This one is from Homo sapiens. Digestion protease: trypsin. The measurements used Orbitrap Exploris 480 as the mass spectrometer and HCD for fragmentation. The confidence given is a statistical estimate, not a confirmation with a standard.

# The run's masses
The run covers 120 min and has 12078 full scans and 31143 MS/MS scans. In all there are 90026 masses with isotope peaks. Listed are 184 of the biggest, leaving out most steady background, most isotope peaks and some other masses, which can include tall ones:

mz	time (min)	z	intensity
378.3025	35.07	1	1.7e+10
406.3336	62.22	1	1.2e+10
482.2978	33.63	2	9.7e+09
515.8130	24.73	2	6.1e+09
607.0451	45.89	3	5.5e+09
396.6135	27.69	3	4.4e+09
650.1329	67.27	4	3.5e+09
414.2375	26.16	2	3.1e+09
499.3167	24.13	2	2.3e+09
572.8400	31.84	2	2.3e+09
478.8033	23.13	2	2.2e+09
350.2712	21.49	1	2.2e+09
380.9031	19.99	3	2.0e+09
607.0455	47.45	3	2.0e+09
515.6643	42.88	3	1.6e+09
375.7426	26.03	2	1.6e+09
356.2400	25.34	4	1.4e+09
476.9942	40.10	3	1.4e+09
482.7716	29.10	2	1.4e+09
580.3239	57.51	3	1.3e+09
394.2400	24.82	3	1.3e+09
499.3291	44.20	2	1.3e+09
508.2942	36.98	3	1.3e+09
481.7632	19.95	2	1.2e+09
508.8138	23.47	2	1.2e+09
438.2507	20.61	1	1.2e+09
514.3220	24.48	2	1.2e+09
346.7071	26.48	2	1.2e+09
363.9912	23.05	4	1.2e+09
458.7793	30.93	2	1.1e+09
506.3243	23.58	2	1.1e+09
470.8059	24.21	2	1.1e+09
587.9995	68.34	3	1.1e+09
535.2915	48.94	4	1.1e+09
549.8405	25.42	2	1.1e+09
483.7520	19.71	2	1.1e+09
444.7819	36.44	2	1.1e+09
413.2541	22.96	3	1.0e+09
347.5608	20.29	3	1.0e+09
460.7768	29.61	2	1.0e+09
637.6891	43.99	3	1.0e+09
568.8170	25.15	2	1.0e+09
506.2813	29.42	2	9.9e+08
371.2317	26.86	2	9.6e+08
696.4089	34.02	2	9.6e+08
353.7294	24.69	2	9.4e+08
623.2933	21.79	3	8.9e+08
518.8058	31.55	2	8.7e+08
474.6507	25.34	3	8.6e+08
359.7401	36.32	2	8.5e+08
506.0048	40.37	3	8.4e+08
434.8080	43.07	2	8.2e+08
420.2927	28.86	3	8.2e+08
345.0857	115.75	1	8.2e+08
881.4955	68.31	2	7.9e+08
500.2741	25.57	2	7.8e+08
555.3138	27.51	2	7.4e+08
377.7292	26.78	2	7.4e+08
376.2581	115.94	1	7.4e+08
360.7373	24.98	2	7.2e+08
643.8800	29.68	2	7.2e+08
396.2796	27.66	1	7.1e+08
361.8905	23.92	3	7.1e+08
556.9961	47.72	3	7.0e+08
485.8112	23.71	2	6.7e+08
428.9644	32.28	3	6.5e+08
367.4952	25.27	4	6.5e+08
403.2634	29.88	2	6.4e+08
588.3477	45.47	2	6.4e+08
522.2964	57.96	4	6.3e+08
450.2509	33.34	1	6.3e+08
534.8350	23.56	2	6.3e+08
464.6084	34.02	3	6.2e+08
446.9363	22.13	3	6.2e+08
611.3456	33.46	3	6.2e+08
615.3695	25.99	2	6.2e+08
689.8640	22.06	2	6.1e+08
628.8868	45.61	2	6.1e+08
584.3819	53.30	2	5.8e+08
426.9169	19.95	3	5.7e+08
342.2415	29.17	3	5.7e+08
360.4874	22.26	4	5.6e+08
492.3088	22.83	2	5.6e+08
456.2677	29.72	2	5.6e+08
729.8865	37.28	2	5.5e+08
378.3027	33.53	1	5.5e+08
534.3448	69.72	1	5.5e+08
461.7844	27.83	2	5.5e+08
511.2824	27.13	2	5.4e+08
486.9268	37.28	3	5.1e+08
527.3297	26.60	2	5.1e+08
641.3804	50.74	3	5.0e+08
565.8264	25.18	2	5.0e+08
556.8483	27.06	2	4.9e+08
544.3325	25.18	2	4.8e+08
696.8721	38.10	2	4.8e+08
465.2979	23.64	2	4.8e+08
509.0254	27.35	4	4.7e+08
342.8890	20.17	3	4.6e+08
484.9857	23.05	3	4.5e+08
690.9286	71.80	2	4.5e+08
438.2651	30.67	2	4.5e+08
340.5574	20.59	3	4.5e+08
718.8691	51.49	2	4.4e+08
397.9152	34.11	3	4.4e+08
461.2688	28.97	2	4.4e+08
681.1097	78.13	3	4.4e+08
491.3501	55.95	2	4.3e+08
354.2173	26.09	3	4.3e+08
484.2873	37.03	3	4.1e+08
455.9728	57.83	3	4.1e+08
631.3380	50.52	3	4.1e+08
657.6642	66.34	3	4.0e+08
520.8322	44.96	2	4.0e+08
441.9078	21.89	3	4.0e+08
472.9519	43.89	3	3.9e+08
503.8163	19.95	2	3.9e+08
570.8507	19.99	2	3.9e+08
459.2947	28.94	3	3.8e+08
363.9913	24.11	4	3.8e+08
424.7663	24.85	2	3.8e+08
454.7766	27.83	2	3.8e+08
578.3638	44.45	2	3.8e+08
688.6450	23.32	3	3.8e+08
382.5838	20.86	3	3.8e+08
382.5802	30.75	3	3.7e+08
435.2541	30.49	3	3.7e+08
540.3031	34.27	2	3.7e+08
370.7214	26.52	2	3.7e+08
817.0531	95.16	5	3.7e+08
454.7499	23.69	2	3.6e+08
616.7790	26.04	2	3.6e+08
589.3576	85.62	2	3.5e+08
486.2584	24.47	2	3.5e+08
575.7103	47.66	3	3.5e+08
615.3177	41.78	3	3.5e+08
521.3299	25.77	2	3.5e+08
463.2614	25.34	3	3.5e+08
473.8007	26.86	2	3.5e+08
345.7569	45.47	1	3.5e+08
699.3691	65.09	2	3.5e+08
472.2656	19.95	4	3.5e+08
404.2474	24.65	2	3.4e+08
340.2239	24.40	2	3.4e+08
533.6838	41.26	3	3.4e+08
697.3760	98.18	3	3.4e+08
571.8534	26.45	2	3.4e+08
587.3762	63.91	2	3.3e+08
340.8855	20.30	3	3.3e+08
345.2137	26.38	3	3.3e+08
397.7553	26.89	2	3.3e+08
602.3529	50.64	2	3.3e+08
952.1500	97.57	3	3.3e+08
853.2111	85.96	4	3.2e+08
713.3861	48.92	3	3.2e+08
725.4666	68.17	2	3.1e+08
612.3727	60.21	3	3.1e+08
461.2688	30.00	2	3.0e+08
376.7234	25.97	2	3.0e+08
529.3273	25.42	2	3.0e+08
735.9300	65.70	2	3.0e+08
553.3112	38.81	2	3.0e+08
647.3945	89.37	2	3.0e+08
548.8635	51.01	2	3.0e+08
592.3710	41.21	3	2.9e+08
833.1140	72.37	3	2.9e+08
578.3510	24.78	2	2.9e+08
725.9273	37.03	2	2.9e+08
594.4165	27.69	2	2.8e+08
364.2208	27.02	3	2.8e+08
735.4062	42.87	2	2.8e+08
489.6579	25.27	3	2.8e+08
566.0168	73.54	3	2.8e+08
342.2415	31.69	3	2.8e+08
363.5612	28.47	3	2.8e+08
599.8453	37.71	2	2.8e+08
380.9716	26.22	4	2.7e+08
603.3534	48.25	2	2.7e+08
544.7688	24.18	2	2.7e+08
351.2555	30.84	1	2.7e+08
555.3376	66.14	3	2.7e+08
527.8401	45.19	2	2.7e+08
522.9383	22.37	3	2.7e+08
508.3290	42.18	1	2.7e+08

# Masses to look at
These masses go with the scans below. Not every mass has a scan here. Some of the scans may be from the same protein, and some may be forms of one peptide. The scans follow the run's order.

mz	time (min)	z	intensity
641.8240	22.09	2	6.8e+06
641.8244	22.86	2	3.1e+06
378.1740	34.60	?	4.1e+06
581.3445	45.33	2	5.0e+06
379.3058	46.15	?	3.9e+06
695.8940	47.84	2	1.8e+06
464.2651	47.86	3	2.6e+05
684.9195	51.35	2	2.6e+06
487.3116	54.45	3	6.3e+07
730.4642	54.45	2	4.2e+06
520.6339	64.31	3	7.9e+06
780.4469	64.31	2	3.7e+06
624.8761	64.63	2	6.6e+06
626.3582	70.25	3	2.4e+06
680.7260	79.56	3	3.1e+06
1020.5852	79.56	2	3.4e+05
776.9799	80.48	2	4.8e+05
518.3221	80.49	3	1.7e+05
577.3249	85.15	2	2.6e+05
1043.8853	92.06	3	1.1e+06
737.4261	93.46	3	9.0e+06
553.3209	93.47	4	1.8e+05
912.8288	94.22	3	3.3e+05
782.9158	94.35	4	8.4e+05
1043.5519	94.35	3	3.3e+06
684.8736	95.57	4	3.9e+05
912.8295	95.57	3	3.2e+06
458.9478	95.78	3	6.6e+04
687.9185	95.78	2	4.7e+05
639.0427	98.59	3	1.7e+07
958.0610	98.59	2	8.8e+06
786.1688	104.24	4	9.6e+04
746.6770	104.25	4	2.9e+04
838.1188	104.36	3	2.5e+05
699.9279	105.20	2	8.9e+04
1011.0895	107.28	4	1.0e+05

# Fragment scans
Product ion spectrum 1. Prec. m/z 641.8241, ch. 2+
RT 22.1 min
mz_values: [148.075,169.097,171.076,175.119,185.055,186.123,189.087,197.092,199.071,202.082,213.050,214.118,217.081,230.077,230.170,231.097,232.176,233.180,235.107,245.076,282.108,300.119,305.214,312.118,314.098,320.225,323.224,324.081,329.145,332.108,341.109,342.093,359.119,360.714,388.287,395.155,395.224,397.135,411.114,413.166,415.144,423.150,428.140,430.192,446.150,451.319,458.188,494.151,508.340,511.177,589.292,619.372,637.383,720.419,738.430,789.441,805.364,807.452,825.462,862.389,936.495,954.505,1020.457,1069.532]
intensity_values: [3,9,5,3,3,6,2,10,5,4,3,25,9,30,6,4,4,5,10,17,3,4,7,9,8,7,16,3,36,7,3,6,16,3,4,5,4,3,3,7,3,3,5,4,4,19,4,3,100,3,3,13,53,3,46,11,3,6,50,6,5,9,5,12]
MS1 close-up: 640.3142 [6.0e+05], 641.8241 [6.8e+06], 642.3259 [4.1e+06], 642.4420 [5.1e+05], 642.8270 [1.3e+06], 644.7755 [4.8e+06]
Fragment matches:
| m/z | ion |
|---|---|
| 451.32 | y1 |
| 508.34 | y2 |
| 637.38 | y3 |
| 738.43 | y4 |
| 825.46 | y5 |
| 954.51 | y6 |
| 1069.53 | y7 |
| 214.12 | b2 |
| 329.15 | b3 |
| 458.19 | b4 |
| 619.37 | y3-H2O |
| 720.42 | y4-H2O |
| 360.71 | y4-H2O++ |
| 807.45 | y5-H2O |
| 936.50 | y6-H2O |
| 197.09 | b2-NH3 |
| 312.12 | b3-NH3 |
| 186.12 | a2 |
| 430.19 | a4 |
| 171.08 | ST-H2O internal |
| 189.09 | ST internal |
| 199.07 | ES-H2O internal |
| 202.08 | ND-CO internal |
| 217.08 | ES internal |
| 230.08 | ND internal |
| 231.10 | TE internal |
| 245.08 | DE internal |
| 314.10 | DES-H2O internal |
| 332.11 | DES internal |
| 341.11 | NDE-H2O internal |
| 359.12 | NDE internal |
| 446.15 | NDES internal |
| 305.21 | cleaved tag |
Sequences that fit: {"VNDESTEGK[TMTpro]": "confident"}
Protein: Apolipoprotein B-100 (APOB, P04114)

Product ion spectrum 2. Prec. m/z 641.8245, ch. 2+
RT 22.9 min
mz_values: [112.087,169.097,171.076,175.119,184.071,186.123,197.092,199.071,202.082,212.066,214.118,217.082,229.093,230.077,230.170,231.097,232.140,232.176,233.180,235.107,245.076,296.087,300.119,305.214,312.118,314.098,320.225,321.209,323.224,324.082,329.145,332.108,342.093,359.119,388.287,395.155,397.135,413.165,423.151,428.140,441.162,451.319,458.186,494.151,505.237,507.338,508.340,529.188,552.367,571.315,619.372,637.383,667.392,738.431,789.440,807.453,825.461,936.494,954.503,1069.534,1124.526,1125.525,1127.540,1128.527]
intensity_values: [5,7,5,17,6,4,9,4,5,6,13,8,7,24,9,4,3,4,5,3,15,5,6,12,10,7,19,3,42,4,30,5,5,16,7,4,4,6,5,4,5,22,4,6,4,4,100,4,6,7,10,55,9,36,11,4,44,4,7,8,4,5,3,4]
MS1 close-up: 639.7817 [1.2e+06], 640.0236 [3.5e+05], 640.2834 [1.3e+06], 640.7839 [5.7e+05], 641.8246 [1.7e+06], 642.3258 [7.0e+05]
Same precursor as scan 1. The peaks in common include that scan's b4, y1, y2, y3, y4, y5, y6 and y7.
Fragment matches:
| m/z | ion |
|---|---|
| 451.32 | y1 |
| 508.34 | y2 |
| 637.38 | y3 |
| 738.43 | y4 |
| 825.46 | y5 |
| 954.50 | y6 |
| 1069.53 | y7 |
| 214.12 | b2 |
| 329.15 | b3 |
| 458.19 | b4 |
| 619.37 | y3-H2O |
| 807.45 | y5-H2O |
| 936.49 | y6-H2O |
| 197.09 | b2-NH3 |
| 312.12 | b3-NH3 |
| 441.16 | b4-NH3 |
| 186.12 | a2 |
| 199.07 | ES-H2O internal |
| 202.08 | ND-CO internal |
| 217.08 | ES internal |
| 230.08 | ND internal |
| 231.10 | TE internal |
| 245.08 | DE internal |
| 314.10 | DES-H2O internal |
| 332.11 | DES internal |
| 359.12 | NDE internal |
| 305.21 | cleaved tag |
Sequences that fit: {"VNDESTEGK[TMTpro]": "confident"}
Protein: Apolipoprotein B-100 (APOB, P04114)

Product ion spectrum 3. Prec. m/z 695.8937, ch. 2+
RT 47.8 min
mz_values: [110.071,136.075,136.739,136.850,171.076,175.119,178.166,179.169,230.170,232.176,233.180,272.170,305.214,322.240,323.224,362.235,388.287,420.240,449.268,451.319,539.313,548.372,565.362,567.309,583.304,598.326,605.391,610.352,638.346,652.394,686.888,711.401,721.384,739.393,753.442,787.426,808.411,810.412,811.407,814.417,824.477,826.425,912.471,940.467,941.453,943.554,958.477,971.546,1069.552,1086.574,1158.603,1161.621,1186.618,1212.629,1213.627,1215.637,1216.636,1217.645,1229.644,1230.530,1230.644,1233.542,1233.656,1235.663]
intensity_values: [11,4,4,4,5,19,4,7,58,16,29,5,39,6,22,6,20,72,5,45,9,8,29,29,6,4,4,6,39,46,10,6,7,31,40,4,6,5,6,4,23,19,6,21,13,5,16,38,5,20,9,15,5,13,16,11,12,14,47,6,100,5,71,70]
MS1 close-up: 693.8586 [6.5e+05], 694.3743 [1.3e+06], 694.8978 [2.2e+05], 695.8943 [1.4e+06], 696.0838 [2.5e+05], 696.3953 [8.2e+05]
Fragment matches:
| m/z | ion |
|---|---|
| 451.32 | y1 |
| 565.36 | y2 |
| 652.39 | y3 |
| 753.44 | y4 |
| 824.48 | y5 |
| 971.55 | y6 |
| 420.24 | b1 |
| 567.31 | b2 |
| 638.35 | b3 |
| 739.39 | b4 |
| 826.43 | b5 |
| 940.47 | b6 |
| 721.38 | b4-H2O |
| 808.41 | b5-H2O |
| 539.31 | a2 |
| 610.35 | a3 |
| 711.40 | a4 |
| 912.47 | a6 |
| 686.89 | prec-H2O++ |
| 305.21 | cleaved tag |
Sequences that fit: {"[TMTpro]-N[Deamidated]FATSNK[TMTpro]": "confident"}
Protein: Apolipoprotein B-100 (APOB, P04114)

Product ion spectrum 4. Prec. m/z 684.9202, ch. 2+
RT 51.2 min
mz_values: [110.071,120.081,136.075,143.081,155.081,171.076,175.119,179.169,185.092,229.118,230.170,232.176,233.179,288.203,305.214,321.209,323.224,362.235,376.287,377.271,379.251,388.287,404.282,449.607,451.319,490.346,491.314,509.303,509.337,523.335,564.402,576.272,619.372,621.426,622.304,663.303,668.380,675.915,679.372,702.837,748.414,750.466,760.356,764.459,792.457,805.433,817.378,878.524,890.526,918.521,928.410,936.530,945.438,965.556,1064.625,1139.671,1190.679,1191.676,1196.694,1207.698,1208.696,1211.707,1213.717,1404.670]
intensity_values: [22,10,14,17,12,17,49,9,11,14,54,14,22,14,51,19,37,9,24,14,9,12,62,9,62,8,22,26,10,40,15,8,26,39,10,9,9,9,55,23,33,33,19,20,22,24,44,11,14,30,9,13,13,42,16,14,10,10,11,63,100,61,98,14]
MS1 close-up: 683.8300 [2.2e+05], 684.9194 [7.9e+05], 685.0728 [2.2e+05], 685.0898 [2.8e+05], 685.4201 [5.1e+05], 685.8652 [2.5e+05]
Fragment matches:
| m/z | ion |
|---|---|
| 451.32 | y1 |
| 564.40 | y2 |
| 621.43 | y3 |
| 750.47 | y4 |
| 878.52 | y5 |
| 965.56 | y6 |
| 404.28 | b1 |
| 491.31 | b2 |
| 619.37 | b3 |
| 748.41 | b4 |
| 805.43 | b5 |
| 918.52 | b6 |
| 376.29 | a1 |
| 890.53 | a6 |
| 675.92 | prec-H2O++ |
| 305.21 | cleaved tag |
Sequences that fit: {"[TMTpro]-VSQEGLK[TMTpro]": "confident"}
Protein: Apolipoprotein B-100 (APOB, P04114)

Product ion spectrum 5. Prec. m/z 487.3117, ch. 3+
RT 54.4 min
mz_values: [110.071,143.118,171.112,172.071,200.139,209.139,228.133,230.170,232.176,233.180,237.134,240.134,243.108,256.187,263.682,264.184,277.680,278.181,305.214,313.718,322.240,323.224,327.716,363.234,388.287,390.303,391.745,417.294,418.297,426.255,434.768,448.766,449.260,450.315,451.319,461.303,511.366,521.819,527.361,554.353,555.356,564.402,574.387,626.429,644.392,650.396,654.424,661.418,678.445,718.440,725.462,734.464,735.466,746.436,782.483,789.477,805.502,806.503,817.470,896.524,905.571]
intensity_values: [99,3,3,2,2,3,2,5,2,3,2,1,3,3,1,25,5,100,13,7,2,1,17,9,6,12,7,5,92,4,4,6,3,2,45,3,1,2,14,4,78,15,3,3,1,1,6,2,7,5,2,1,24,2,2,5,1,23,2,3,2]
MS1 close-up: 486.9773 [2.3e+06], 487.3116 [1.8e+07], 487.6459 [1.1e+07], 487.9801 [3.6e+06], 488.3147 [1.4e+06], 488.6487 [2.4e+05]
Fragment matches:
| m/z | ion |
|---|---|
| 451.32 | y1 |
| 564.40 | y2 |
| 678.45 | y3 |
| 735.47 | y4 |
| 806.50 | y5 |
| 905.57 | y6 |
| 521.82 | y7++ |
| 418.30 | b1 |
| 555.36 | b2 |
| 278.18 | b2++ |
| 654.42 | b3 |
| 327.72 | b3++ |
| 725.46 | b4 |
| 363.23 | b4++ |
| 782.48 | b5 |
| 391.75 | b5++ |
| 896.52 | b6 |
| 448.77 | b6++ |
| 661.42 | y3-NH3 |
| 718.44 | y4-NH3 |
| 789.48 | y5-NH3 |
| 390.30 | a1 |
| 527.36 | a2 |
| 626.43 | a3 |
| 143.12 | VA-CO internal |
| 171.11 | VA internal |
| 172.07 | GN internal |
| 200.14 | NL-CO internal |
| 209.14 | HV-CO internal |
| 228.13 | NL internal |
| 237.13 | HV internal |
| 243.11 | AGN internal |
| 110.07 | Imm-H |
| 305.21 | cleaved tag |
Sequences that fit: {"[TMTpro]-LHVAGNLK[TMTpro]": "confident"}
Protein: Apolipoprotein B-100 (APOB, P04114)

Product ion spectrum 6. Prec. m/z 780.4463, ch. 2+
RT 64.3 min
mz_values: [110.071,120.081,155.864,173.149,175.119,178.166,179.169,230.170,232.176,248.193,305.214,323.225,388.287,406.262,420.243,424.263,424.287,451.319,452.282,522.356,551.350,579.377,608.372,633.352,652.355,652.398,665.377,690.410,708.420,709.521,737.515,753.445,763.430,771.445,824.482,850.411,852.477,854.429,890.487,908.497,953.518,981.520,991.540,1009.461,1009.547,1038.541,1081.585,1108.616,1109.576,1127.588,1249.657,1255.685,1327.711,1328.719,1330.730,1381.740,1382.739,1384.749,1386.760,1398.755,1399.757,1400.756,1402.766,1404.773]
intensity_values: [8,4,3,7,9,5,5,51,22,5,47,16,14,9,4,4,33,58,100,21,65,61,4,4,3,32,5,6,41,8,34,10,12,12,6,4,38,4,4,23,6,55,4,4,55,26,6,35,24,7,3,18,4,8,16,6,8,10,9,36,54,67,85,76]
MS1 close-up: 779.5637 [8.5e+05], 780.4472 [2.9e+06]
Fragment matches:
| m/z | ion |
|---|---|
| 451.32 | y1 |
| 522.36 | y2 |
| 579.38 | y3 |
| 708.42 | y4 |
| 908.50 | y6 |
| 1009.55 | y7 |
| 1108.62 | y8 |
| 452.28 | b1 |
| 551.35 | b2 |
| 652.40 | b3 |
| 852.48 | b5 |
| 981.52 | b6 |
| 1038.54 | b7 |
| 1109.58 | b8 |
| 690.41 | y4-H2O |
| 890.49 | y6-H2O |
| 991.54 | y7-H2O |
| 763.43 | b4-H2O |
| 424.29 | a1 |
| 824.48 | a5 |
| 1081.59 | a8 |
| 771.45 | prec-H2O++ |
| 120.08 | Imm-F |
| 305.21 | cleaved tag |
Sequences that fit: {"[TMTpro]-FVTQ[Deamidated]AEGAK[TMTpro]": "confident"}
Protein: Apolipoprotein B-100 (APOB, P04114)

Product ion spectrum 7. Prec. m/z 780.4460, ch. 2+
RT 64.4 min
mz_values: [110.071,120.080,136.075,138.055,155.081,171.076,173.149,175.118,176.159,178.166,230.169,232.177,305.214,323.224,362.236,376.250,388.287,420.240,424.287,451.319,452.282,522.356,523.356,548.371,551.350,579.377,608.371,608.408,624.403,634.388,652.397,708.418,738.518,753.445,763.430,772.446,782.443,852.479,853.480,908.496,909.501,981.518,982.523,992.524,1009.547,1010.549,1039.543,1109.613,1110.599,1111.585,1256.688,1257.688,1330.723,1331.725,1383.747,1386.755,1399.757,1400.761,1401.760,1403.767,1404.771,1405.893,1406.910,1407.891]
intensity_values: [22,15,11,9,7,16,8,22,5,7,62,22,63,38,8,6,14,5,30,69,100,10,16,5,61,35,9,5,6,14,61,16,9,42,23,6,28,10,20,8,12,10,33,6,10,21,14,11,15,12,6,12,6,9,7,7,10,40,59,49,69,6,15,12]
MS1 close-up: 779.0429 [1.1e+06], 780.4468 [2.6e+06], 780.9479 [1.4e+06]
The same precursor as scan 6 and at about the same time. Recurring here: scan 6's b5, b6, y1, y2, y3, y4, y6 and y7.
Fragment matches:
| m/z | ion |
|---|---|
| 451.32 | y1 |
| 522.36 | y2 |
| 579.38 | y3 |
| 708.42 | y4 |
| 908.50 | y6 |
| 1009.55 | y7 |
| 452.28 | b1 |
| 551.35 | b2 |
| 652.40 | b3 |
| 852.48 | b5 |
| 981.52 | b6 |
| 992.52 | y7-NH3 |
| 634.39 | b3-H2O |
| 763.43 | b4-H2O |
| 424.29 | a1 |
| 523.36 | a2 |
| 624.40 | a3 |
| 120.08 | Imm-F |
| 305.21 | cleaved tag |
Sequences that fit: {"[TMTpro]-FVTQ[Deamidated]AEGAK[TMTpro]": "confident"}
Protein: Apolipoprotein B-100 (APOB, P04114)

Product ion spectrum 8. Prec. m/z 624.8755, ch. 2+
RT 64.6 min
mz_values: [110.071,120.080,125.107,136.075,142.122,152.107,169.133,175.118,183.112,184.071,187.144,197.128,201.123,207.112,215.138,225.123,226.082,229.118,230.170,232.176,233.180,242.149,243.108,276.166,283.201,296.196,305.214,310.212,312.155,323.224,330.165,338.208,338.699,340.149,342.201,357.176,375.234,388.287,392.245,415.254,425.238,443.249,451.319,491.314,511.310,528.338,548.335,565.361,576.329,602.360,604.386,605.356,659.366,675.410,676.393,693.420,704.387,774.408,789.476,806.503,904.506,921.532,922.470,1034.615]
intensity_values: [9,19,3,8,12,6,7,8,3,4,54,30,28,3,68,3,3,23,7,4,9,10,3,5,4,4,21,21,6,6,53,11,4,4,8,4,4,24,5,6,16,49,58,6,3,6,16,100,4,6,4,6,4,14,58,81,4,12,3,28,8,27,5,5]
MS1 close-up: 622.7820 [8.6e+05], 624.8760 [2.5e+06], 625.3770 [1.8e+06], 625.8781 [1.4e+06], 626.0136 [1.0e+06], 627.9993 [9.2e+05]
Fragment matches:
| m/z | ion |
|---|---|
| 451.32 | y1 |
| 565.36 | y2 |
| 693.42 | y3 |
| 806.50 | y4 |
| 921.53 | y5 |
| 1034.62 | y6 |
| 215.14 | b2 |
| 443.25 | b4 |
| 548.34 | y2-NH3 |
| 675.41 | y3-H2O |
| 676.39 | y3-NH3 |
| 789.48 | y4-NH3 |
| 904.51 | y5-NH3 |
| 197.13 | b2-H2O |
| 310.21 | b3-H2O |
| 425.24 | b4-H2O |
| 187.14 | a2 |
| 415.25 | a4 |
| 201.12 | LD-CO internal |
| 229.12 | LD internal |
| 242.15 | IQ internal |
| 243.11 | QN internal |
| 312.16 | TLD-H2O internal |
| 330.17 | TLD internal |
| 342.20 | LDI internal |
| 357.18 | DIQ internal |
| 305.21 | cleaved tag |
Sequences that fit: {"LTLDIQNK[TMTpro]": "confident"}
Protein: Apolipoprotein B-100 (APOB, P04114)

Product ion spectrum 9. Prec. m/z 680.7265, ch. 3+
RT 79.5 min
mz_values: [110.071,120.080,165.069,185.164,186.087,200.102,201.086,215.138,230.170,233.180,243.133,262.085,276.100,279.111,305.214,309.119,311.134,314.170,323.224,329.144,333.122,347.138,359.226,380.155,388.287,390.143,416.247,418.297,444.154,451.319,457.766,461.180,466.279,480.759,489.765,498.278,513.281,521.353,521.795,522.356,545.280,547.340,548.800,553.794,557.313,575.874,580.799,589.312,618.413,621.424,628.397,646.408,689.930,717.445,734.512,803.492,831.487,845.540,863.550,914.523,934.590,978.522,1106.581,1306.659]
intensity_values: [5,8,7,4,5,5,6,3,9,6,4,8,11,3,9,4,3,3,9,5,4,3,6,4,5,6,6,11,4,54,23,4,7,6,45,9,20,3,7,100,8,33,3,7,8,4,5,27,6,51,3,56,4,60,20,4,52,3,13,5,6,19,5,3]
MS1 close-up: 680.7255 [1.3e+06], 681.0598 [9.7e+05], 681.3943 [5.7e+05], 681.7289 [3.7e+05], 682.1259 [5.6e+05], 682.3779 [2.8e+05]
Fragment matches:
| m/z | ion |
|---|---|
| 451.32 | y1 |
| 522.36 | y2 |
| 621.42 | y3 |
| 734.51 | y4 |
| 863.55 | y5 |
| 934.59 | y6 |
| 418.30 | b1 |
| 547.34 | b2 |
| 646.41 | b3 |
| 717.45 | b4 |
| 831.49 | b5 |
| 978.52 | b6 |
| 1106.58 | b7 |
| 1306.66 | b9 |
| 845.54 | y5-H2O |
| 628.40 | b3-H2O |
| 914.52 | b6-CH4SO |
| 618.41 | a3 |
| 803.49 | a5 |
| 186.09 | AN internal |
| 200.10 | QA internal |
| 201.09 | AE internal |
| 215.14 | EL-CO internal |
| 243.13 | EL internal |
| 262.09 | NM[Oxidation] internal |
| 276.10 | M[Oxidation]Q internal |
| 311.13 | QAE-H2O internal |
| 314.17 | AEL internal |
| 329.14 | QAE internal |
| 333.12 | ANM[Oxidation] internal |
| 347.14 | M[Oxidation]QA internal |
| 390.14 | NM[Oxidation]Q internal |
| 461.18 | ANM[Oxidation]Q internal |
| 305.21 | cleaved tag |
Sequences that fit: {"[TMTpro]-LEVANM[Oxidation]QAELVAK[TMTpro]": "confident"}
Protein: Apolipoprotein B-100 (APOB, P04114)

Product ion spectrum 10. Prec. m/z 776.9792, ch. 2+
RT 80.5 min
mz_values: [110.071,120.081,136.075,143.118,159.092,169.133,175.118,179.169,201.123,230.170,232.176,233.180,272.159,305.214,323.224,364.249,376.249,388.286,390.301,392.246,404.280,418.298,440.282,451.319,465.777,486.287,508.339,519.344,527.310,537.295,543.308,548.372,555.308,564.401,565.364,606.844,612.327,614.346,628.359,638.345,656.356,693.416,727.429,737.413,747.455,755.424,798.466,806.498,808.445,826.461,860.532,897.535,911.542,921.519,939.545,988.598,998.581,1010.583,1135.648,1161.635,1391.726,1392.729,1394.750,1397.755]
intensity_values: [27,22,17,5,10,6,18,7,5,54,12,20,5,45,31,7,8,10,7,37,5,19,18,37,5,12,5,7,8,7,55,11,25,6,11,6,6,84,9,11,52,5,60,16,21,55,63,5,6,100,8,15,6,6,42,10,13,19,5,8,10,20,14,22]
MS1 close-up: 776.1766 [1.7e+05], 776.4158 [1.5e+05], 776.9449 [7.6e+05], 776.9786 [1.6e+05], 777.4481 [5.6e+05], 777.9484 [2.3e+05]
Against scan 8, this peptide measures about 304.21 Da heavier. Recurring here: that scan's y1, y2, y3, y4 and y5. Shifted by that mass: that scan's b2 to 519.34, b4 to 747.46.
Fragment matches:
| m/z | ion |
|---|---|
| 451.32 | y1 |
| 565.36 | y2 |
| 693.42 | y3 |
| 806.50 | y4 |
| 921.52 | y5 |
| 1135.65 | y7 |
| 418.30 | b1 |
| 519.34 | b2 |
| 747.46 | b4 |
| 860.53 | b5 |
| 988.60 | b6 |
| 390.30 | a1 |
| 305.21 | cleaved tag |
Sequences that fit: {"[TMTpro]-LTLDIQNK[TMTpro]": "probable"}
Protein: Apolipoprotein B-100 (APOB, P04114)

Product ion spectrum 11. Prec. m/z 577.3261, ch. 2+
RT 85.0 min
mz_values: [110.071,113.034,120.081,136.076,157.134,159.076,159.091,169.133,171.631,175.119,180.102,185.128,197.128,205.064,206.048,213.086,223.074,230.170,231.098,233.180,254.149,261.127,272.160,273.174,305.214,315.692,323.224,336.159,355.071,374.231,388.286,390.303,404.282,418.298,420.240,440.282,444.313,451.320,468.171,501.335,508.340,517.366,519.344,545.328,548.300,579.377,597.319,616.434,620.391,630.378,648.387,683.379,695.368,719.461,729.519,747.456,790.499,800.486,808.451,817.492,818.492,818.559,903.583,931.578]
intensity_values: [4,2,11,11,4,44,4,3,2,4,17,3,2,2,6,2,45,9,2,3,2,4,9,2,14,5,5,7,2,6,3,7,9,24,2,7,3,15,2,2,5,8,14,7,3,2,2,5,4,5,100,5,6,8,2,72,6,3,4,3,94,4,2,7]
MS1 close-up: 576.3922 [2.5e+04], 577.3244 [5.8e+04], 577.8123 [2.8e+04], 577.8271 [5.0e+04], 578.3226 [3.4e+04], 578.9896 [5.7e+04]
Fragment matches:
| m/z | ion |
|---|---|
| 223.07 | y2 |
| 336.16 | y3 |
| 418.30 | b1 |
| 519.34 | b2 |
| 648.39 | b3 |
| 747.46 | b4 |
| 818.49 | b5 |
| 931.58 | b6 |
| 159.08 | y2-CH4SO |
| 205.06 | y2-H2O |
| 272.16 | y3-CH4SO |
| 501.34 | b2-H2O |
| 630.38 | b3-H2O |
| 800.49 | b5-H2O |
| 390.30 | a1 |
| 620.39 | a3 |
| 719.46 | a4 |
| 790.50 | a5 |
| 903.58 | a6 |
| 545.33 | prec-CH4SO++ |
| 157.13 | AL-CO internal |
| 185.13 | AL internal |
| 213.09 | TE-H2O internal |
| 231.10 | TE internal |
| 261.13 | LM[Oxidation] internal |
| 305.21 | cleaved tag |
Sequences that fit: {"[TMTpro]-ITEVALM[Oxidation]G": "confident"}
Protein: Apolipoprotein B-100 (APOB, P04114)

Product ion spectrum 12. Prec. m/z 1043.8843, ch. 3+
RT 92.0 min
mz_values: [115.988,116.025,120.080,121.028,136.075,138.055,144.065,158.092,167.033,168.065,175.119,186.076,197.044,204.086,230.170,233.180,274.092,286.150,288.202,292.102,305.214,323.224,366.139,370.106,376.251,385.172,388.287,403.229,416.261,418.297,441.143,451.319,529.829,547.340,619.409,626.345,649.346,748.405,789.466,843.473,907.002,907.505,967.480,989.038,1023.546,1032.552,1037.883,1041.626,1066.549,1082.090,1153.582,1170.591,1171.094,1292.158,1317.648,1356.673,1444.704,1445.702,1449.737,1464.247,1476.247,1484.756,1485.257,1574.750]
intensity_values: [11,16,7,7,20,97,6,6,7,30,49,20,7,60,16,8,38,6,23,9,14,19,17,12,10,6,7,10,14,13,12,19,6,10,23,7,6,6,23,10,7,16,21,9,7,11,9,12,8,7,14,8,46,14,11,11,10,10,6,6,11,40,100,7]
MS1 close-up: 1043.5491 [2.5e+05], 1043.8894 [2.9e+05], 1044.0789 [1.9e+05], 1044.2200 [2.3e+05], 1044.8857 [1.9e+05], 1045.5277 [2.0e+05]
Fragment matches:
| m/z | ion |
|---|---|
| 175.12 | y1 |
| 416.26 | y3 |
| 967.48 | y8 |
| 1066.55 | y9 |
| 1153.58 | y10 |
| 1444.70 | y12 |
| 1170.59 | y20++ |
| 418.30 | b1 |
| 547.34 | b2 |
| 789.47 | b4 |
| 529.83 | b6++ |
| 907.00 | b13++ |
| 158.09 | y1-NH3 |
| 286.15 | y2-NH3 |
| 1041.63 | b6-NH3 |
| 1023.55 | b15-NH3++ |
| 1037.88 | prec-NH3+++ |
| 385.17 | PTGE internal |
| 136.08 | Imm-Y |
| 305.21 | cleaved tag |
| 907.51 | b13++ iso1 |
| 1171.09 | y20++ iso1 |
| 1445.70 | y12 iso1 |
Sequences that fit: {"[TMTpro]-LELELRPTGEIEQYSVSATYELQR isolated at M+1": "likely", "[TMTpro]-LELELRPTGEIEQ[Deamidated]YSVSATYELQR": "unlikely"}
The 1 Da shift has two readings: isotope or deamidation.
Protein: Apolipoprotein B-100 (APOB, P04114)

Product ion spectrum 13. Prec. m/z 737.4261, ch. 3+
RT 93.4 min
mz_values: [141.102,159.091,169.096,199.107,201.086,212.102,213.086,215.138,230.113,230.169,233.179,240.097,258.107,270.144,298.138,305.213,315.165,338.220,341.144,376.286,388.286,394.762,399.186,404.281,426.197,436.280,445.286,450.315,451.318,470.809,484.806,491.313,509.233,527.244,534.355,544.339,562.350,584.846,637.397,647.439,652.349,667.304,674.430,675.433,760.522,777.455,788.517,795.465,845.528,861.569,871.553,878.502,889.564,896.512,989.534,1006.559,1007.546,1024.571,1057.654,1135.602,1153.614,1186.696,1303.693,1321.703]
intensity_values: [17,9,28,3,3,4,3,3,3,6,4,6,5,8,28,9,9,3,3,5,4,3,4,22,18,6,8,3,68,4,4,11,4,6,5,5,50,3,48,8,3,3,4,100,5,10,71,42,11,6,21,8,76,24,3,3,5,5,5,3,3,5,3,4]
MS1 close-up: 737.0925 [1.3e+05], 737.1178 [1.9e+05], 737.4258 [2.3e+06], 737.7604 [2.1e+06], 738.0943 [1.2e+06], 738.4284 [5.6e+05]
Fragment matches:
| m/z | ion |
|---|---|
| 451.32 | y1 |
| 637.40 | y2 |
| 795.47 | y4 |
| 896.51 | y5 |
| 1024.57 | y6 |
| 1153.61 | y7 |
| 1321.70 | y9 |
| 404.28 | b1 |
| 491.31 | b2 |
| 562.35 | b3 |
| 675.43 | b4 |
| 788.52 | b5 |
| 889.56 | b6 |
| 1057.65 | b8 |
| 1186.70 | b9 |
| 777.46 | y4-H2O |
| 878.50 | y5-H2O |
| 1006.56 | y6-H2O |
| 1007.55 | y6-NH3 |
| 1135.60 | y7-H2O |
| 1303.69 | y9-H2O |
| 652.35 | y9-H2O++ |
| 544.34 | b3-H2O |
| 871.55 | b6-H2O |
| 376.29 | a1 |
| 534.36 | a3 |
| 647.44 | a4 |
| 760.52 | a5 |
| 861.57 | a6 |
| 141.10 | PA-CO internal |
| 169.10 | PA internal |
| 199.11 | TP internal |
| 201.09 | AE internal |
| 212.10 | QT-H2O internal |
| 215.14 | LT internal |
| 230.11 | QT internal |
| 240.10 | EQ-H2O internal |
| 258.11 | EQ internal |
| 270.14 | TPA internal |
| 298.14 | PAE internal |
| 399.19 | TPAE internal |
| 426.20 | PAEQ internal |
| 527.24 | PAEQT internal |
| 159.09 | Imm-W |
| 305.21 | cleaved tag |
Sequences that fit: {"[TMTpro]-VSALLTPAEQTGTWK[TMTpro]": "confident"}
Protein: Apolipoprotein B-100 (APOB, P04114)

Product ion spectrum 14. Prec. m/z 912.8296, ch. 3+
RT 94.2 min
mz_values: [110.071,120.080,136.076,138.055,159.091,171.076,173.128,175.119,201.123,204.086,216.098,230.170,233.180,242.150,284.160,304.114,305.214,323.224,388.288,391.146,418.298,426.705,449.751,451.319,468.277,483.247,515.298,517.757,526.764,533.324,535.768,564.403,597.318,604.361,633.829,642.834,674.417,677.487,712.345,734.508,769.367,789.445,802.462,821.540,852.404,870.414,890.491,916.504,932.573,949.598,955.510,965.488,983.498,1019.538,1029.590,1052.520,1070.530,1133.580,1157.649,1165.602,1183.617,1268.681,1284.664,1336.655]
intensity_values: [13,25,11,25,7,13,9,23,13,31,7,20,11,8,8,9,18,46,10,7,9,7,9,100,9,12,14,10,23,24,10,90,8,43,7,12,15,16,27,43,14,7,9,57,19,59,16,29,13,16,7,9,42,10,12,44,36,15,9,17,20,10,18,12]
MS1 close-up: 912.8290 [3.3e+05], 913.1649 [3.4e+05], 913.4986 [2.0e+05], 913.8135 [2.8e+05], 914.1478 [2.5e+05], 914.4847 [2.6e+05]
Fragment matches:
| m/z | ion |
|---|---|
| 451.32 | y1 |
| 564.40 | y2 |
| 677.49 | y3 |
| 734.51 | y4 |
| 821.54 | y5 |
| 949.60 | y6 |
| 468.28 | b1 |
| 597.32 | b2 |
| 712.35 | b3 |
| 769.37 | b4 |
| 870.41 | b5 |
| 983.50 | b6 |
| 1070.53 | b7 |
| 1183.62 | b8 |
| 1284.66 | b9 |
| 932.57 | y6-NH3 |
| 852.40 | b5-H2O |
| 965.49 | b6-H2O |
| 1052.52 | b7-H2O |
| 1165.60 | b8-H2O |
| 955.51 | a6 |
| 173.13 | LS-CO internal |
| 201.12 | LS internal |
| 216.10 | QS internal |
| 242.15 | LQ internal |
| 304.11 | TSD internal |
| 391.15 | STSD internal |
| 136.08 | Imm-Y |
| 305.21 | cleaved tag |
Sequences that fit: {"[TMTpro]-YEDGTLSLTSTSDLQSGIIK[TMTpro]": "confident"}
Protein: Apolipoprotein B-100 (APOB, P04114)

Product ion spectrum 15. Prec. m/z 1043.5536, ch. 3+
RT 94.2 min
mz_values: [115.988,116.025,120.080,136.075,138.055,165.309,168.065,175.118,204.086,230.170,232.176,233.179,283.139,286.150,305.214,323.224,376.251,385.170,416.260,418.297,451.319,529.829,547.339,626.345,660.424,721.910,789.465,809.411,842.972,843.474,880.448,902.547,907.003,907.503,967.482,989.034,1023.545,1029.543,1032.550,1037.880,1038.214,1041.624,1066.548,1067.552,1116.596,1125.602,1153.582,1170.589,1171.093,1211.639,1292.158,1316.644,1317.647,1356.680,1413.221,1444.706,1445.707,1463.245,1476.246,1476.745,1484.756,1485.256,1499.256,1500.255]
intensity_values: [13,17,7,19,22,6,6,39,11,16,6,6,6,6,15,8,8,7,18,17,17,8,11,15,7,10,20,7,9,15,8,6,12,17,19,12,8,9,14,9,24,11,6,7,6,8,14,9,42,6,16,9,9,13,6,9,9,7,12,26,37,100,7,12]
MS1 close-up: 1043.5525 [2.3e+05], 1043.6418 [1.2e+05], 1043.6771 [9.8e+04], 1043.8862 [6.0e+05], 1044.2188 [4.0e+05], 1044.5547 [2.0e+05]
Fragment matches:
| m/z | ion |
|---|---|
| 175.12 | y1 |
| 416.26 | y3 |
| 809.41 | y6 |
| 880.45 | y7 |
| 967.48 | y8 |
| 1066.55 | y9 |
| 1153.58 | y10 |
| 1316.64 | y11 |
| 1444.71 | y12 |
| 1170.59 | y20++ |
| 418.30 | b1 |
| 547.34 | b2 |
| 660.42 | b3 |
| 789.47 | b4 |
| 902.55 | b5 |
| 529.83 | b6++ |
| 721.91 | b10++ |
| 842.97 | b12++ |
| 907.00 | b13++ |
| 286.15 | y2-NH3 |
| 1041.62 | b6-NH3 |
| 1023.55 | b15-NH3++ |
| 1116.60 | b17-NH3++ |
| 1037.88 | prec-NH3+++ |
| 385.17 | PTGE internal |
| 136.08 | Imm-Y |
| 305.21 | cleaved tag |
| 843.47 | b12++ iso1 |
| 907.50 | b13++ iso1 |
| 1038.21 | prec-NH3+++ iso1 |
| 1067.55 | y9 iso1 |
| 1317.65 | y11 iso1 |
| 1445.71 | y12 iso1 |
Sequences that fit: {"[TMTpro]-LELELRPTGEIEQYSVSATYELQR": "confident"}
Protein: Apolipoprotein B-100 (APOB, P04114)

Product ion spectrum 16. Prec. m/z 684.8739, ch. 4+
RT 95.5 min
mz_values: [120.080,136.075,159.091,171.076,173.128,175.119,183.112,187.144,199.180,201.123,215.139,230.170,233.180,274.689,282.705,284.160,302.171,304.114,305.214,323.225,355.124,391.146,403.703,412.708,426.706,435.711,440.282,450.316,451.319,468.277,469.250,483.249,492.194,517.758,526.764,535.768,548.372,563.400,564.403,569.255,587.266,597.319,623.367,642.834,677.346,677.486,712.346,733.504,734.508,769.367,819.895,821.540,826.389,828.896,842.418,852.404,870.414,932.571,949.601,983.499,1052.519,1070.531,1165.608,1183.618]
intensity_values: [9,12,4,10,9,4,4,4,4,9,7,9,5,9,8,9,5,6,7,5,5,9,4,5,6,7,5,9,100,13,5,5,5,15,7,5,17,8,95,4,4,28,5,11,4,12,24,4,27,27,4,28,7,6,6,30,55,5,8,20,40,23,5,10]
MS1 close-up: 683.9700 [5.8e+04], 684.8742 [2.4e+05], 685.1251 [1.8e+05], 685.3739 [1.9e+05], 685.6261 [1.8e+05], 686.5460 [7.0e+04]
The same neutral mass as scan 14, in a different charge state. Recurring here: that scan's b7, b8, y1, y2, y3, y4, y5 and y6.
Fragment matches:
| m/z | ion |
|---|---|
| 451.32 | y1 |
| 564.40 | y2 |
| 282.71 | y2++ |
| 677.49 | y3 |
| 734.51 | y4 |
| 821.54 | y5 |
| 949.60 | y6 |
| 468.28 | b1 |
| 597.32 | b2 |
| 712.35 | b3 |
| 769.37 | b4 |
| 870.41 | b5 |
| 983.50 | b6 |
| 1070.53 | b7 |
| 1183.62 | b8 |
| 932.57 | y6-NH3 |
| 852.40 | b5-H2O |
| 1052.52 | b7-H2O |
| 1165.61 | b8-H2O |
| 440.28 | a1 |
| 842.42 | a5 |
| 173.13 | LS-CO internal |
| 183.11 | LS-H2O internal |
| 187.14 | TL-CO internal |
| 201.12 | LS internal |
| 215.14 | TL internal |
| 284.16 | TLS-H2O internal |
| 302.17 | TLS internal |
| 304.11 | TSD internal |
| 391.15 | STSD internal |
| 136.08 | Imm-Y |
| 305.21 | cleaved tag |
Sequences that fit: {"[TMTpro]-YEDGTLSLTSTSDLQSGIIK[TMTpro]": "confident"}
Protein: Apolipoprotein B-100 (APOB, P04114)

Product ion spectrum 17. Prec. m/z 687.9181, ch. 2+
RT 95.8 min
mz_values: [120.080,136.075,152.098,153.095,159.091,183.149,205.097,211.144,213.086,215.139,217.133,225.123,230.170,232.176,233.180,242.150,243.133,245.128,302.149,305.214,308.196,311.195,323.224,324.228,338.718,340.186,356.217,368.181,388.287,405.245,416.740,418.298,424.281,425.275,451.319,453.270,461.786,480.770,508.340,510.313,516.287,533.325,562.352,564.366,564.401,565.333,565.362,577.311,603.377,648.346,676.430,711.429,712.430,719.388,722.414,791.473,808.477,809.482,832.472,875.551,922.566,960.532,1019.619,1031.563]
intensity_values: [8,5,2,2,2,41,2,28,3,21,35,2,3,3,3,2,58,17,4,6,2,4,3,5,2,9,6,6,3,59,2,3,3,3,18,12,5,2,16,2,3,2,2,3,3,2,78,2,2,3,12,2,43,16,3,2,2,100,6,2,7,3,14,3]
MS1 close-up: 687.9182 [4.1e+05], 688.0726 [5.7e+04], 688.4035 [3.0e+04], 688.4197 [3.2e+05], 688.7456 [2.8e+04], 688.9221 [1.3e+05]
Fragment matches:
| m/z | ion |
|---|---|
| 451.32 | y1 |
| 508.34 | y2 |
| 565.36 | y3 |
| 712.43 | y4 |
| 809.48 | y5 |
| 405.25 | y5++ |
| 922.57 | y6 |
| 461.79 | y6++ |
| 1019.62 | y7 |
| 510.31 | y7++ |
| 243.13 | b2 |
| 356.22 | b3 |
| 453.27 | b4 |
| 225.12 | b2-H2O |
| 215.14 | a2 |
| 425.28 | a4 |
| 183.15 | IP-CO internal |
| 205.10 | FG internal |
| 211.14 | IP internal |
| 217.13 | PF-CO internal |
| 245.13 | PF internal |
| 302.15 | PFG internal |
| 308.20 | PLP internal |
| 324.23 | IPL internal |
| 340.19 | EIP internal |
| 120.08 | Imm-F |
| 305.21 | cleaved tag |
Sequences that fit: {"IEIPLPFGGK[TMTpro]": "confident"}
Protein: Apolipoprotein B-100 (APOB, P04114)

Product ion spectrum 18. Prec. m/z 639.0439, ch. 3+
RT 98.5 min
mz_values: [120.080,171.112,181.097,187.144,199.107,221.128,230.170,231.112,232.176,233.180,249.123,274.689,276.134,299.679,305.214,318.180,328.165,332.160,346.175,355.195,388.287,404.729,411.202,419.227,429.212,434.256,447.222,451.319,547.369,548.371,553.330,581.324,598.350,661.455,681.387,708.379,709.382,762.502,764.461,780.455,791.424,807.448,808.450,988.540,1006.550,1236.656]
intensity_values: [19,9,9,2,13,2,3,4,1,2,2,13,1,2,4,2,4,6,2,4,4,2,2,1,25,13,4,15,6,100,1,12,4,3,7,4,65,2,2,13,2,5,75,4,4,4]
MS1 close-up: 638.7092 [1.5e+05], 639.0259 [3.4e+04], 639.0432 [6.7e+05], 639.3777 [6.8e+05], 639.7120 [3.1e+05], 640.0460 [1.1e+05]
Fragment matches:
| m/z | ion |
|---|---|
| 451.32 | y1 |
| 548.37 | y2 |
| 274.69 | y2++ |
| 661.46 | y3 |
| 762.50 | y4 |
| 434.26 | b1 |
| 581.32 | b2 |
| 709.38 | b3 |
| 808.45 | b4 |
| 1006.55 | b6 |
| 791.42 | b4-NH3 |
| 988.54 | b6-H2O |
| 1236.66 | b8-H2O |
| 553.33 | a2 |
| 681.39 | a3 |
| 780.46 | a4 |
| 171.11 | PT-CO internal |
| 181.10 | PT-H2O internal |
| 199.11 | PT internal |
| 221.13 | TF-CO internal |
| 231.11 | TF-H2O internal |
| 249.12 | TF internal |
| 276.13 | FQ internal |
| 328.17 | PTF-H2O internal |
| 346.18 | PTF internal |
| 447.22 | PTFT internal |
| 120.08 | Imm-F |
| 305.21 | cleaved tag |
Sequences that fit: {"[TMTpro]-EFQVPTFTIPK[TMTpro]": "confident"}
Protein: Apolipoprotein B-100 (APOB, P04114)

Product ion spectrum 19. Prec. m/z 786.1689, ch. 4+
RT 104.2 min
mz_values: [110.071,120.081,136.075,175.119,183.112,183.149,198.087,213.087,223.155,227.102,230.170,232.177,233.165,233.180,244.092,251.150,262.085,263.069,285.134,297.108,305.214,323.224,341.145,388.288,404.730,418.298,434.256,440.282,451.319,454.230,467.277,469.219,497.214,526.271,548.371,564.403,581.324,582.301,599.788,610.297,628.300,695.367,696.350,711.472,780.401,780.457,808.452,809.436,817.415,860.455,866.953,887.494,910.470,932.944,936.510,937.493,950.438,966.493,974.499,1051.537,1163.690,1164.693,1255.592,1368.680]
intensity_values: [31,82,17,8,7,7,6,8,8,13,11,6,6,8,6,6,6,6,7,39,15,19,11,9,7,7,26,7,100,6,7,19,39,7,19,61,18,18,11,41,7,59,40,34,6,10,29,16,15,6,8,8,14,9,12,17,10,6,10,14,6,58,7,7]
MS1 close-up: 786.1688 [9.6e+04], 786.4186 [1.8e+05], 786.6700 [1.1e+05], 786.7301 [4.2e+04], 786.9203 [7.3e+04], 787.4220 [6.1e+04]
Fragment matches:
| m/z | ion |
|---|---|
| 451.32 | y1 |
| 564.40 | y2 |
| 711.47 | y3 |
| 1164.69 | y7 |
| 887.49 | y12++ |
| 434.26 | b1 |
| 581.32 | b2 |
| 695.37 | b3 |
| 808.45 | b4 |
| 936.51 | b5 |
| 1051.54 | b6 |
| 1255.59 | b8 |
| 1368.68 | b9 |
| 932.94 | b13++ |
| 780.46 | a4 |
| 213.09 | PD internal |
| 223.16 | HI-CO internal |
| 227.10 | PE internal |
| 244.09 | QN[Deamidated] internal |
| 251.15 | HI internal |
| 263.07 | N[Deamidated]M[Oxidation] internal |
| 285.13 | FH internal |
| 341.15 | PEN internal |
| 454.23 | IPEN internal |
| 497.21 | PDFH internal |
| 610.30 | PDFHI internal |
| 110.07 | Imm-H |
| 120.08 | Imm-F |
| 305.21 | cleaved tag |
Sequences that fit: {"[TMTpro]-EFNLQN[Deamidated]M[Oxidation]GLPDFHIPENLFLK[TMTpro]": "possible", "[TMTpro]-EFNLQ[Deamidated]NM[Oxidation]GLPDFHIPENLFLK[TMTpro]": "unlikely", "[TMTpro]-EFN[Deamidated]LQNM[Oxidation]GLPDFHIPENLFLK[TMTpro]": "unlikely"}
Same sequence; the site is what is uncertain.
Protein: Apolipoprotein B-100 (APOB, P04114)

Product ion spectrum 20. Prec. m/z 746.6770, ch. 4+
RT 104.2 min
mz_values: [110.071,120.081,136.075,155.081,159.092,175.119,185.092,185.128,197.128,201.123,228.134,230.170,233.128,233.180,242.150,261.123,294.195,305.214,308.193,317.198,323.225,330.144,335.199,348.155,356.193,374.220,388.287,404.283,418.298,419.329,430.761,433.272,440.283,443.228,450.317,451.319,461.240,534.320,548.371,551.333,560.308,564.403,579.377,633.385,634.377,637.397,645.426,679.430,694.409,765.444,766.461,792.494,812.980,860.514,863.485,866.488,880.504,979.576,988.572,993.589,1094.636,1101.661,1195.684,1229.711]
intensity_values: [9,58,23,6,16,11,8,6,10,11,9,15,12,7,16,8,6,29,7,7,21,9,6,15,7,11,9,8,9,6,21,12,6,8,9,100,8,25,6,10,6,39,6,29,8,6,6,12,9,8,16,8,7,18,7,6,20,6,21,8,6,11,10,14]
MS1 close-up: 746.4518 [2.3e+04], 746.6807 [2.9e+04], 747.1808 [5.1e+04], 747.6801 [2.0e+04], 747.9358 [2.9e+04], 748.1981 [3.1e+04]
Fragment matches:
| m/z | ion |
|---|---|
| 451.32 | y1 |
| 564.40 | y2 |
| 679.43 | y3 |
| 766.46 | y4 |
| 880.50 | y5 |
| 993.59 | y6 |
| 1094.64 | y7 |
| 1195.68 | y8 |
| 433.27 | b1 |
| 534.32 | b2 |
| 633.39 | b3 |
| 860.51 | b5 |
| 988.57 | b6 |
| 1101.66 | b7 |
| 1229.71 | b8 |
| 863.49 | y5-NH3 |
| 201.12 | TV internal |
| 228.13 | NL internal |
| 233.13 | PY-CO internal |
| 242.15 | LQ internal |
| 261.12 | PY internal |
| 330.14 | PYS-H2O internal |
| 348.16 | PYS internal |
| 356.19 | NLQ internal |
| 461.24 | PYSL internal |
| 560.31 | PYSLV internal |
| 136.08 | Imm-Y |
| 305.21 | cleaved tag |
Sequences that fit: {"[TMTpro]-QTVNLQLQPYSLVTTLNSDLK[TMTpro]": "confident"}
Protein: Apolipoprotein B-100 (APOB, P04114)

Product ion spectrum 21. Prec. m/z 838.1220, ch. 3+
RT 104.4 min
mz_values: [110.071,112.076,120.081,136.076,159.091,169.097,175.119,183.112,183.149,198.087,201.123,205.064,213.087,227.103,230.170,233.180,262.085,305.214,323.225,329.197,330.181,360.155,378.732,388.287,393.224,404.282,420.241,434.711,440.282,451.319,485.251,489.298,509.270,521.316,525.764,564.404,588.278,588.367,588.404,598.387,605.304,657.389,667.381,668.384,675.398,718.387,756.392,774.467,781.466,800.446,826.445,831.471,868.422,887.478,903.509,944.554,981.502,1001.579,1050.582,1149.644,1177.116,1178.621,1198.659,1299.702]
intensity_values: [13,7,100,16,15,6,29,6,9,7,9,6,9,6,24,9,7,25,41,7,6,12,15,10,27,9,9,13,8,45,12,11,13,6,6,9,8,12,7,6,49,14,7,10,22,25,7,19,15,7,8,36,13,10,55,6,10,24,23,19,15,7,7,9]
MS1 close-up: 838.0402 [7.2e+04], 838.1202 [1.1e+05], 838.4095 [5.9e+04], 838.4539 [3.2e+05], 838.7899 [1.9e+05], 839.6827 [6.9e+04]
Fragment matches:
| m/z | ion |
|---|---|
| 175.12 | y1 |
| 393.22 | y3 |
| 605.30 | y5 |
| 718.39 | y6 |
| 831.47 | y7 |
| 944.55 | y8 |
| 1001.58 | y9 |
| 489.30 | b2 |
| 588.37 | b3 |
| 675.40 | b4 |
| 774.47 | b5 |
| 903.51 | b6 |
| 1050.58 | b7 |
| 1149.64 | b8 |
| 588.28 | y5-NH3 |
| 1198.66 | y11-CH4SO |
| 1299.70 | y12-CH4SO |
| 657.39 | b4-H2O |
| 183.11 | VT-H2O internal |
| 201.12 | VT internal |
| 205.06 | M[Oxidation]G internal |
| 213.09 | PD internal |
| 262.09 | NM[Oxidation] internal |
| 360.16 | PDF internal |
| 120.08 | Imm-F |
| 305.21 | cleaved tag |
Sequences that fit: {"[TMTpro]-PSVSVEFVTNM[Oxidation]GIIIPDFAR": "confident"}
Protein: Apolipoprotein B-100 (APOB, P04114)

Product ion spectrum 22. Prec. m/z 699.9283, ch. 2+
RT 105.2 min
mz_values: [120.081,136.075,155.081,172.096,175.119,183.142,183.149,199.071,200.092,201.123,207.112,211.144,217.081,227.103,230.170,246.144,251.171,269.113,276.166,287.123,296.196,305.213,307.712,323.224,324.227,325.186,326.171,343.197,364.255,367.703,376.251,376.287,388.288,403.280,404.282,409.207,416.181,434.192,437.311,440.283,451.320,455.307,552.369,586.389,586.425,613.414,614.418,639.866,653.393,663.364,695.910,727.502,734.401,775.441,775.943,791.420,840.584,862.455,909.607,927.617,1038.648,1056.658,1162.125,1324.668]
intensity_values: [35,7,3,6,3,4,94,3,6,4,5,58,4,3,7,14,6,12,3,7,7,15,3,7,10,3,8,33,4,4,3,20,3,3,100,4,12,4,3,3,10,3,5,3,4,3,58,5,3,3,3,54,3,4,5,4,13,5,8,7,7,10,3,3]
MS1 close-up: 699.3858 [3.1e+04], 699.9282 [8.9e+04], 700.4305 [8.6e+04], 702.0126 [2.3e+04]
Fragment matches:
| m/z | ion |
|---|---|
| 246.14 | y2 |
| 343.20 | y3 |
| 404.28 | b1 |
| 614.42 | b3 |
| 727.50 | b4 |
| 840.58 | b5 |
| 927.62 | b6 |
| 1056.66 | b7 |
| 325.19 | y3-H2O |
| 326.17 | y3-NH3 |
| 909.61 | b6-H2O |
| 1038.65 | b7-H2O |
| 376.29 | a1 |
| 586.43 | a3 |
| 183.15 | PL-CO internal |
| 199.07 | SE-H2O internal |
| 201.12 | LS internal |
| 211.14 | PL internal |
| 217.08 | SE internal |
| 227.10 | EP internal |
| 324.23 | PLL internal |
| 437.31 | PLLL internal |
| 305.21 | cleaved tag |
Sequences that fit: {"[TMTpro]-VPLLLSEPIN": "confident"}
Protein: Apolipoprotein B-100 (APOB, P04114)

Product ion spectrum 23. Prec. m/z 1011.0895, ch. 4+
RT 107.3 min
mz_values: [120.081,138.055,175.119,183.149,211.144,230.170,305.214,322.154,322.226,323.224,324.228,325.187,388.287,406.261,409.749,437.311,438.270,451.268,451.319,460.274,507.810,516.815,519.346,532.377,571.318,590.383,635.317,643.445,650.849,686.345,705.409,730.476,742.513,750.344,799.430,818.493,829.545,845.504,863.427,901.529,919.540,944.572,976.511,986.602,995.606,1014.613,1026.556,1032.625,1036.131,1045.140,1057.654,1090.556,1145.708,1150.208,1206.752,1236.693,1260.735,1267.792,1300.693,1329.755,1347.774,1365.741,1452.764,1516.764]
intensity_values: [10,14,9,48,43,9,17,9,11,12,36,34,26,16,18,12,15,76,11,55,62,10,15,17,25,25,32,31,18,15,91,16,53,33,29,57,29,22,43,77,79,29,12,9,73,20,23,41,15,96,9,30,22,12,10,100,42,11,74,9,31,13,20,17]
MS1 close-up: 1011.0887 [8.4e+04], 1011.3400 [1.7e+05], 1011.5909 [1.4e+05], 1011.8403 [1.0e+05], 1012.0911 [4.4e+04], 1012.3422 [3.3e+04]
Fragment matches:
| m/z | ion |
|---|---|
| 175.12 | y1 |
| 322.15 | y2 |
| 635.32 | y5 |
| 750.34 | y6 |
| 863.43 | y7 |
| 976.51 | y8 |
| 1090.56 | y9 |
| 1300.69 | y11 |
| 650.85 | y11++ |
| 1516.76 | y13 |
| 406.26 | b1 |
| 519.35 | b2 |
| 590.38 | b3 |
| 705.41 | b4 |
| 818.49 | b5 |
| 919.54 | b6 |
| 1032.63 | b7 |
| 1145.71 | b8 |
| 1260.74 | b9 |
| 1347.77 | b10 |
| 995.61 | b13++ |
| 1045.14 | b14++ |
| 1150.21 | b16++ |
| 1206.75 | b17++ |
| 571.32 | y5-CH4SO |
| 686.35 | y6-CH4SO |
| 799.43 | y7-CH4SO |
| 1026.56 | y9-CH4SO |
| 1236.69 | y11-CH4SO |
| 1365.74 | y12-CH4SO |
| 1452.76 | y13-CH4SO |
| 901.53 | b6-H2O |
| 1014.61 | b7-H2O |
| 1329.76 | b10-H2O |
| 986.60 | b13-H2O++ |
| 1036.13 | b14-H2O++ |
| 183.15 | PI-CO internal |
| 211.14 | PI internal |
| 324.23 | PLL internal |
| 325.19 | PIN internal |
| 437.31 | PLLL internal |
| 438.27 | PINI internal |
| 532.38 | K[TMTpro]V internal |
| 643.45 | PIK[TMTpro] internal |
| 730.48 | SPIK[TMTpro] internal |
| 742.51 | PIK[TMTpro]V internal |
| 305.21 | cleaved tag |
Sequences that fit: {"[TMTpro]-TLADLTLLDSPIK[TMTpro]VPLLLSEPINIIDALEM[Oxidation]R": "confident"}
Protein: Apolipoprotein B-100 (APOB, P04114)

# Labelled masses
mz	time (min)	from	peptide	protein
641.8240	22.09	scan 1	VNDESTEGK[TMTpro]	APOB
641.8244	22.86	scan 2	VNDESTEGK[TMTpro]	APOB
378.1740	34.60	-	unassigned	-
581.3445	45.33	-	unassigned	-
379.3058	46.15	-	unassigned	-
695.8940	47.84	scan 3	[TMTpro]-N[Deamidated]FATSNK[TMTpro]	APOB
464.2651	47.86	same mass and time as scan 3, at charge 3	[TMTpro]-N[Deamidated]FATSNK[TMTpro]	APOB
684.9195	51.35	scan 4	[TMTpro]-VSQEGLK[TMTpro]	APOB
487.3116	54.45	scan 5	[TMTpro]-LHVAGNLK[TMTpro]	APOB
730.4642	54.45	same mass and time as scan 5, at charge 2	[TMTpro]-LHVAGNLK[TMTpro]	APOB
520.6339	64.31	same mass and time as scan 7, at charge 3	[TMTpro]-FVTQ[Deamidated]AEGAK[TMTpro]	APOB
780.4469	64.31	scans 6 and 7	[TMTpro]-FVTQ[Deamidated]AEGAK[TMTpro]	APOB
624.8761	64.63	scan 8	LTLDIQNK[TMTpro]	APOB
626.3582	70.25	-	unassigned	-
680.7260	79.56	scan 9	[TMTpro]-LEVANM[Oxidation]QAELVAK[TMTpro]	APOB
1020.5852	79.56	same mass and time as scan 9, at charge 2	[TMTpro]-LEVANM[Oxidation]QAELVAK[TMTpro]	APOB
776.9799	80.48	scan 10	[TMTpro]-LTLDIQNK[TMTpro]	APOB
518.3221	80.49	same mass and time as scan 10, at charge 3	[TMTpro]-LTLDIQNK[TMTpro]	APOB
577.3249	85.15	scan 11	[TMTpro]-ITEVALM[Oxidation]G	APOB
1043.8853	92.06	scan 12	[TMTpro]-LELELRPTGEIEQYSVSATYELQR isolated at M+1 (uncertain)	APOB
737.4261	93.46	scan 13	[TMTpro]-VSALLTPAEQTGTWK[TMTpro]	APOB
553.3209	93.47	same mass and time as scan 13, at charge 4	[TMTpro]-VSALLTPAEQTGTWK[TMTpro]	APOB
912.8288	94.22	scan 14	[TMTpro]-YEDGTLSLTSTSDLQSGIIK[TMTpro]	APOB
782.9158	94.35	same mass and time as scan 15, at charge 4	[TMTpro]-LELELRPTGEIEQYSVSATYELQR	APOB
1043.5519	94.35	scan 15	[TMTpro]-LELELRPTGEIEQYSVSATYELQR	APOB
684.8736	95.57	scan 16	[TMTpro]-YEDGTLSLTSTSDLQSGIIK[TMTpro]	APOB
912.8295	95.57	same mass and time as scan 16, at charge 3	[TMTpro]-YEDGTLSLTSTSDLQSGIIK[TMTpro]	APOB
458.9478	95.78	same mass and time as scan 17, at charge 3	IEIPLPFGGK[TMTpro]	APOB
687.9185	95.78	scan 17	IEIPLPFGGK[TMTpro]	APOB
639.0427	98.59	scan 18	[TMTpro]-EFQVPTFTIPK[TMTpro]	APOB
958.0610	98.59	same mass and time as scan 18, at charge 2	[TMTpro]-EFQVPTFTIPK[TMTpro]	APOB
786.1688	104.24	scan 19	[TMTpro]-EFNLQN[Deamidated]M[Oxidation]GLPDFHIPENLFLK[TMTpro] (site uncertain)	APOB
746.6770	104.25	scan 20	[TMTpro]-QTVNLQLQPYSLVTTLNSDLK[TMTpro]	APOB
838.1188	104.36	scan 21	[TMTpro]-PSVSVEFVTNM[Oxidation]GIIIPDFAR	APOB
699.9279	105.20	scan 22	[TMTpro]-VPLLLSEPIN	APOB
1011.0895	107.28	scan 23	[TMTpro]-TLADLTLLDSPIK[TMTpro]VPLLLSEPINIIDALEM[Oxidation]R	APOB

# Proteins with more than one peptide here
- Scans 1, 2, 3, 4, 5, 6, 7, 8, 9, 10, 11, 12, 13, 14, 15, 16, 17, 18, 19, 20, 21, 22 and 23: 18 peptides of Apolipoprotein B-100 (APOB, P04114). These scans cover residues 864-896, 1001-1024, 1035-1043, 1079-1087, 1092-1099, 1101-1108, 1260-1280, 1296-1305, 1334-1344, 1537-1556, 1580-1586, 1731-1737, 1782-1802, 1821-1828, 1968-1982 and 2013-2043 of its 4563 residues.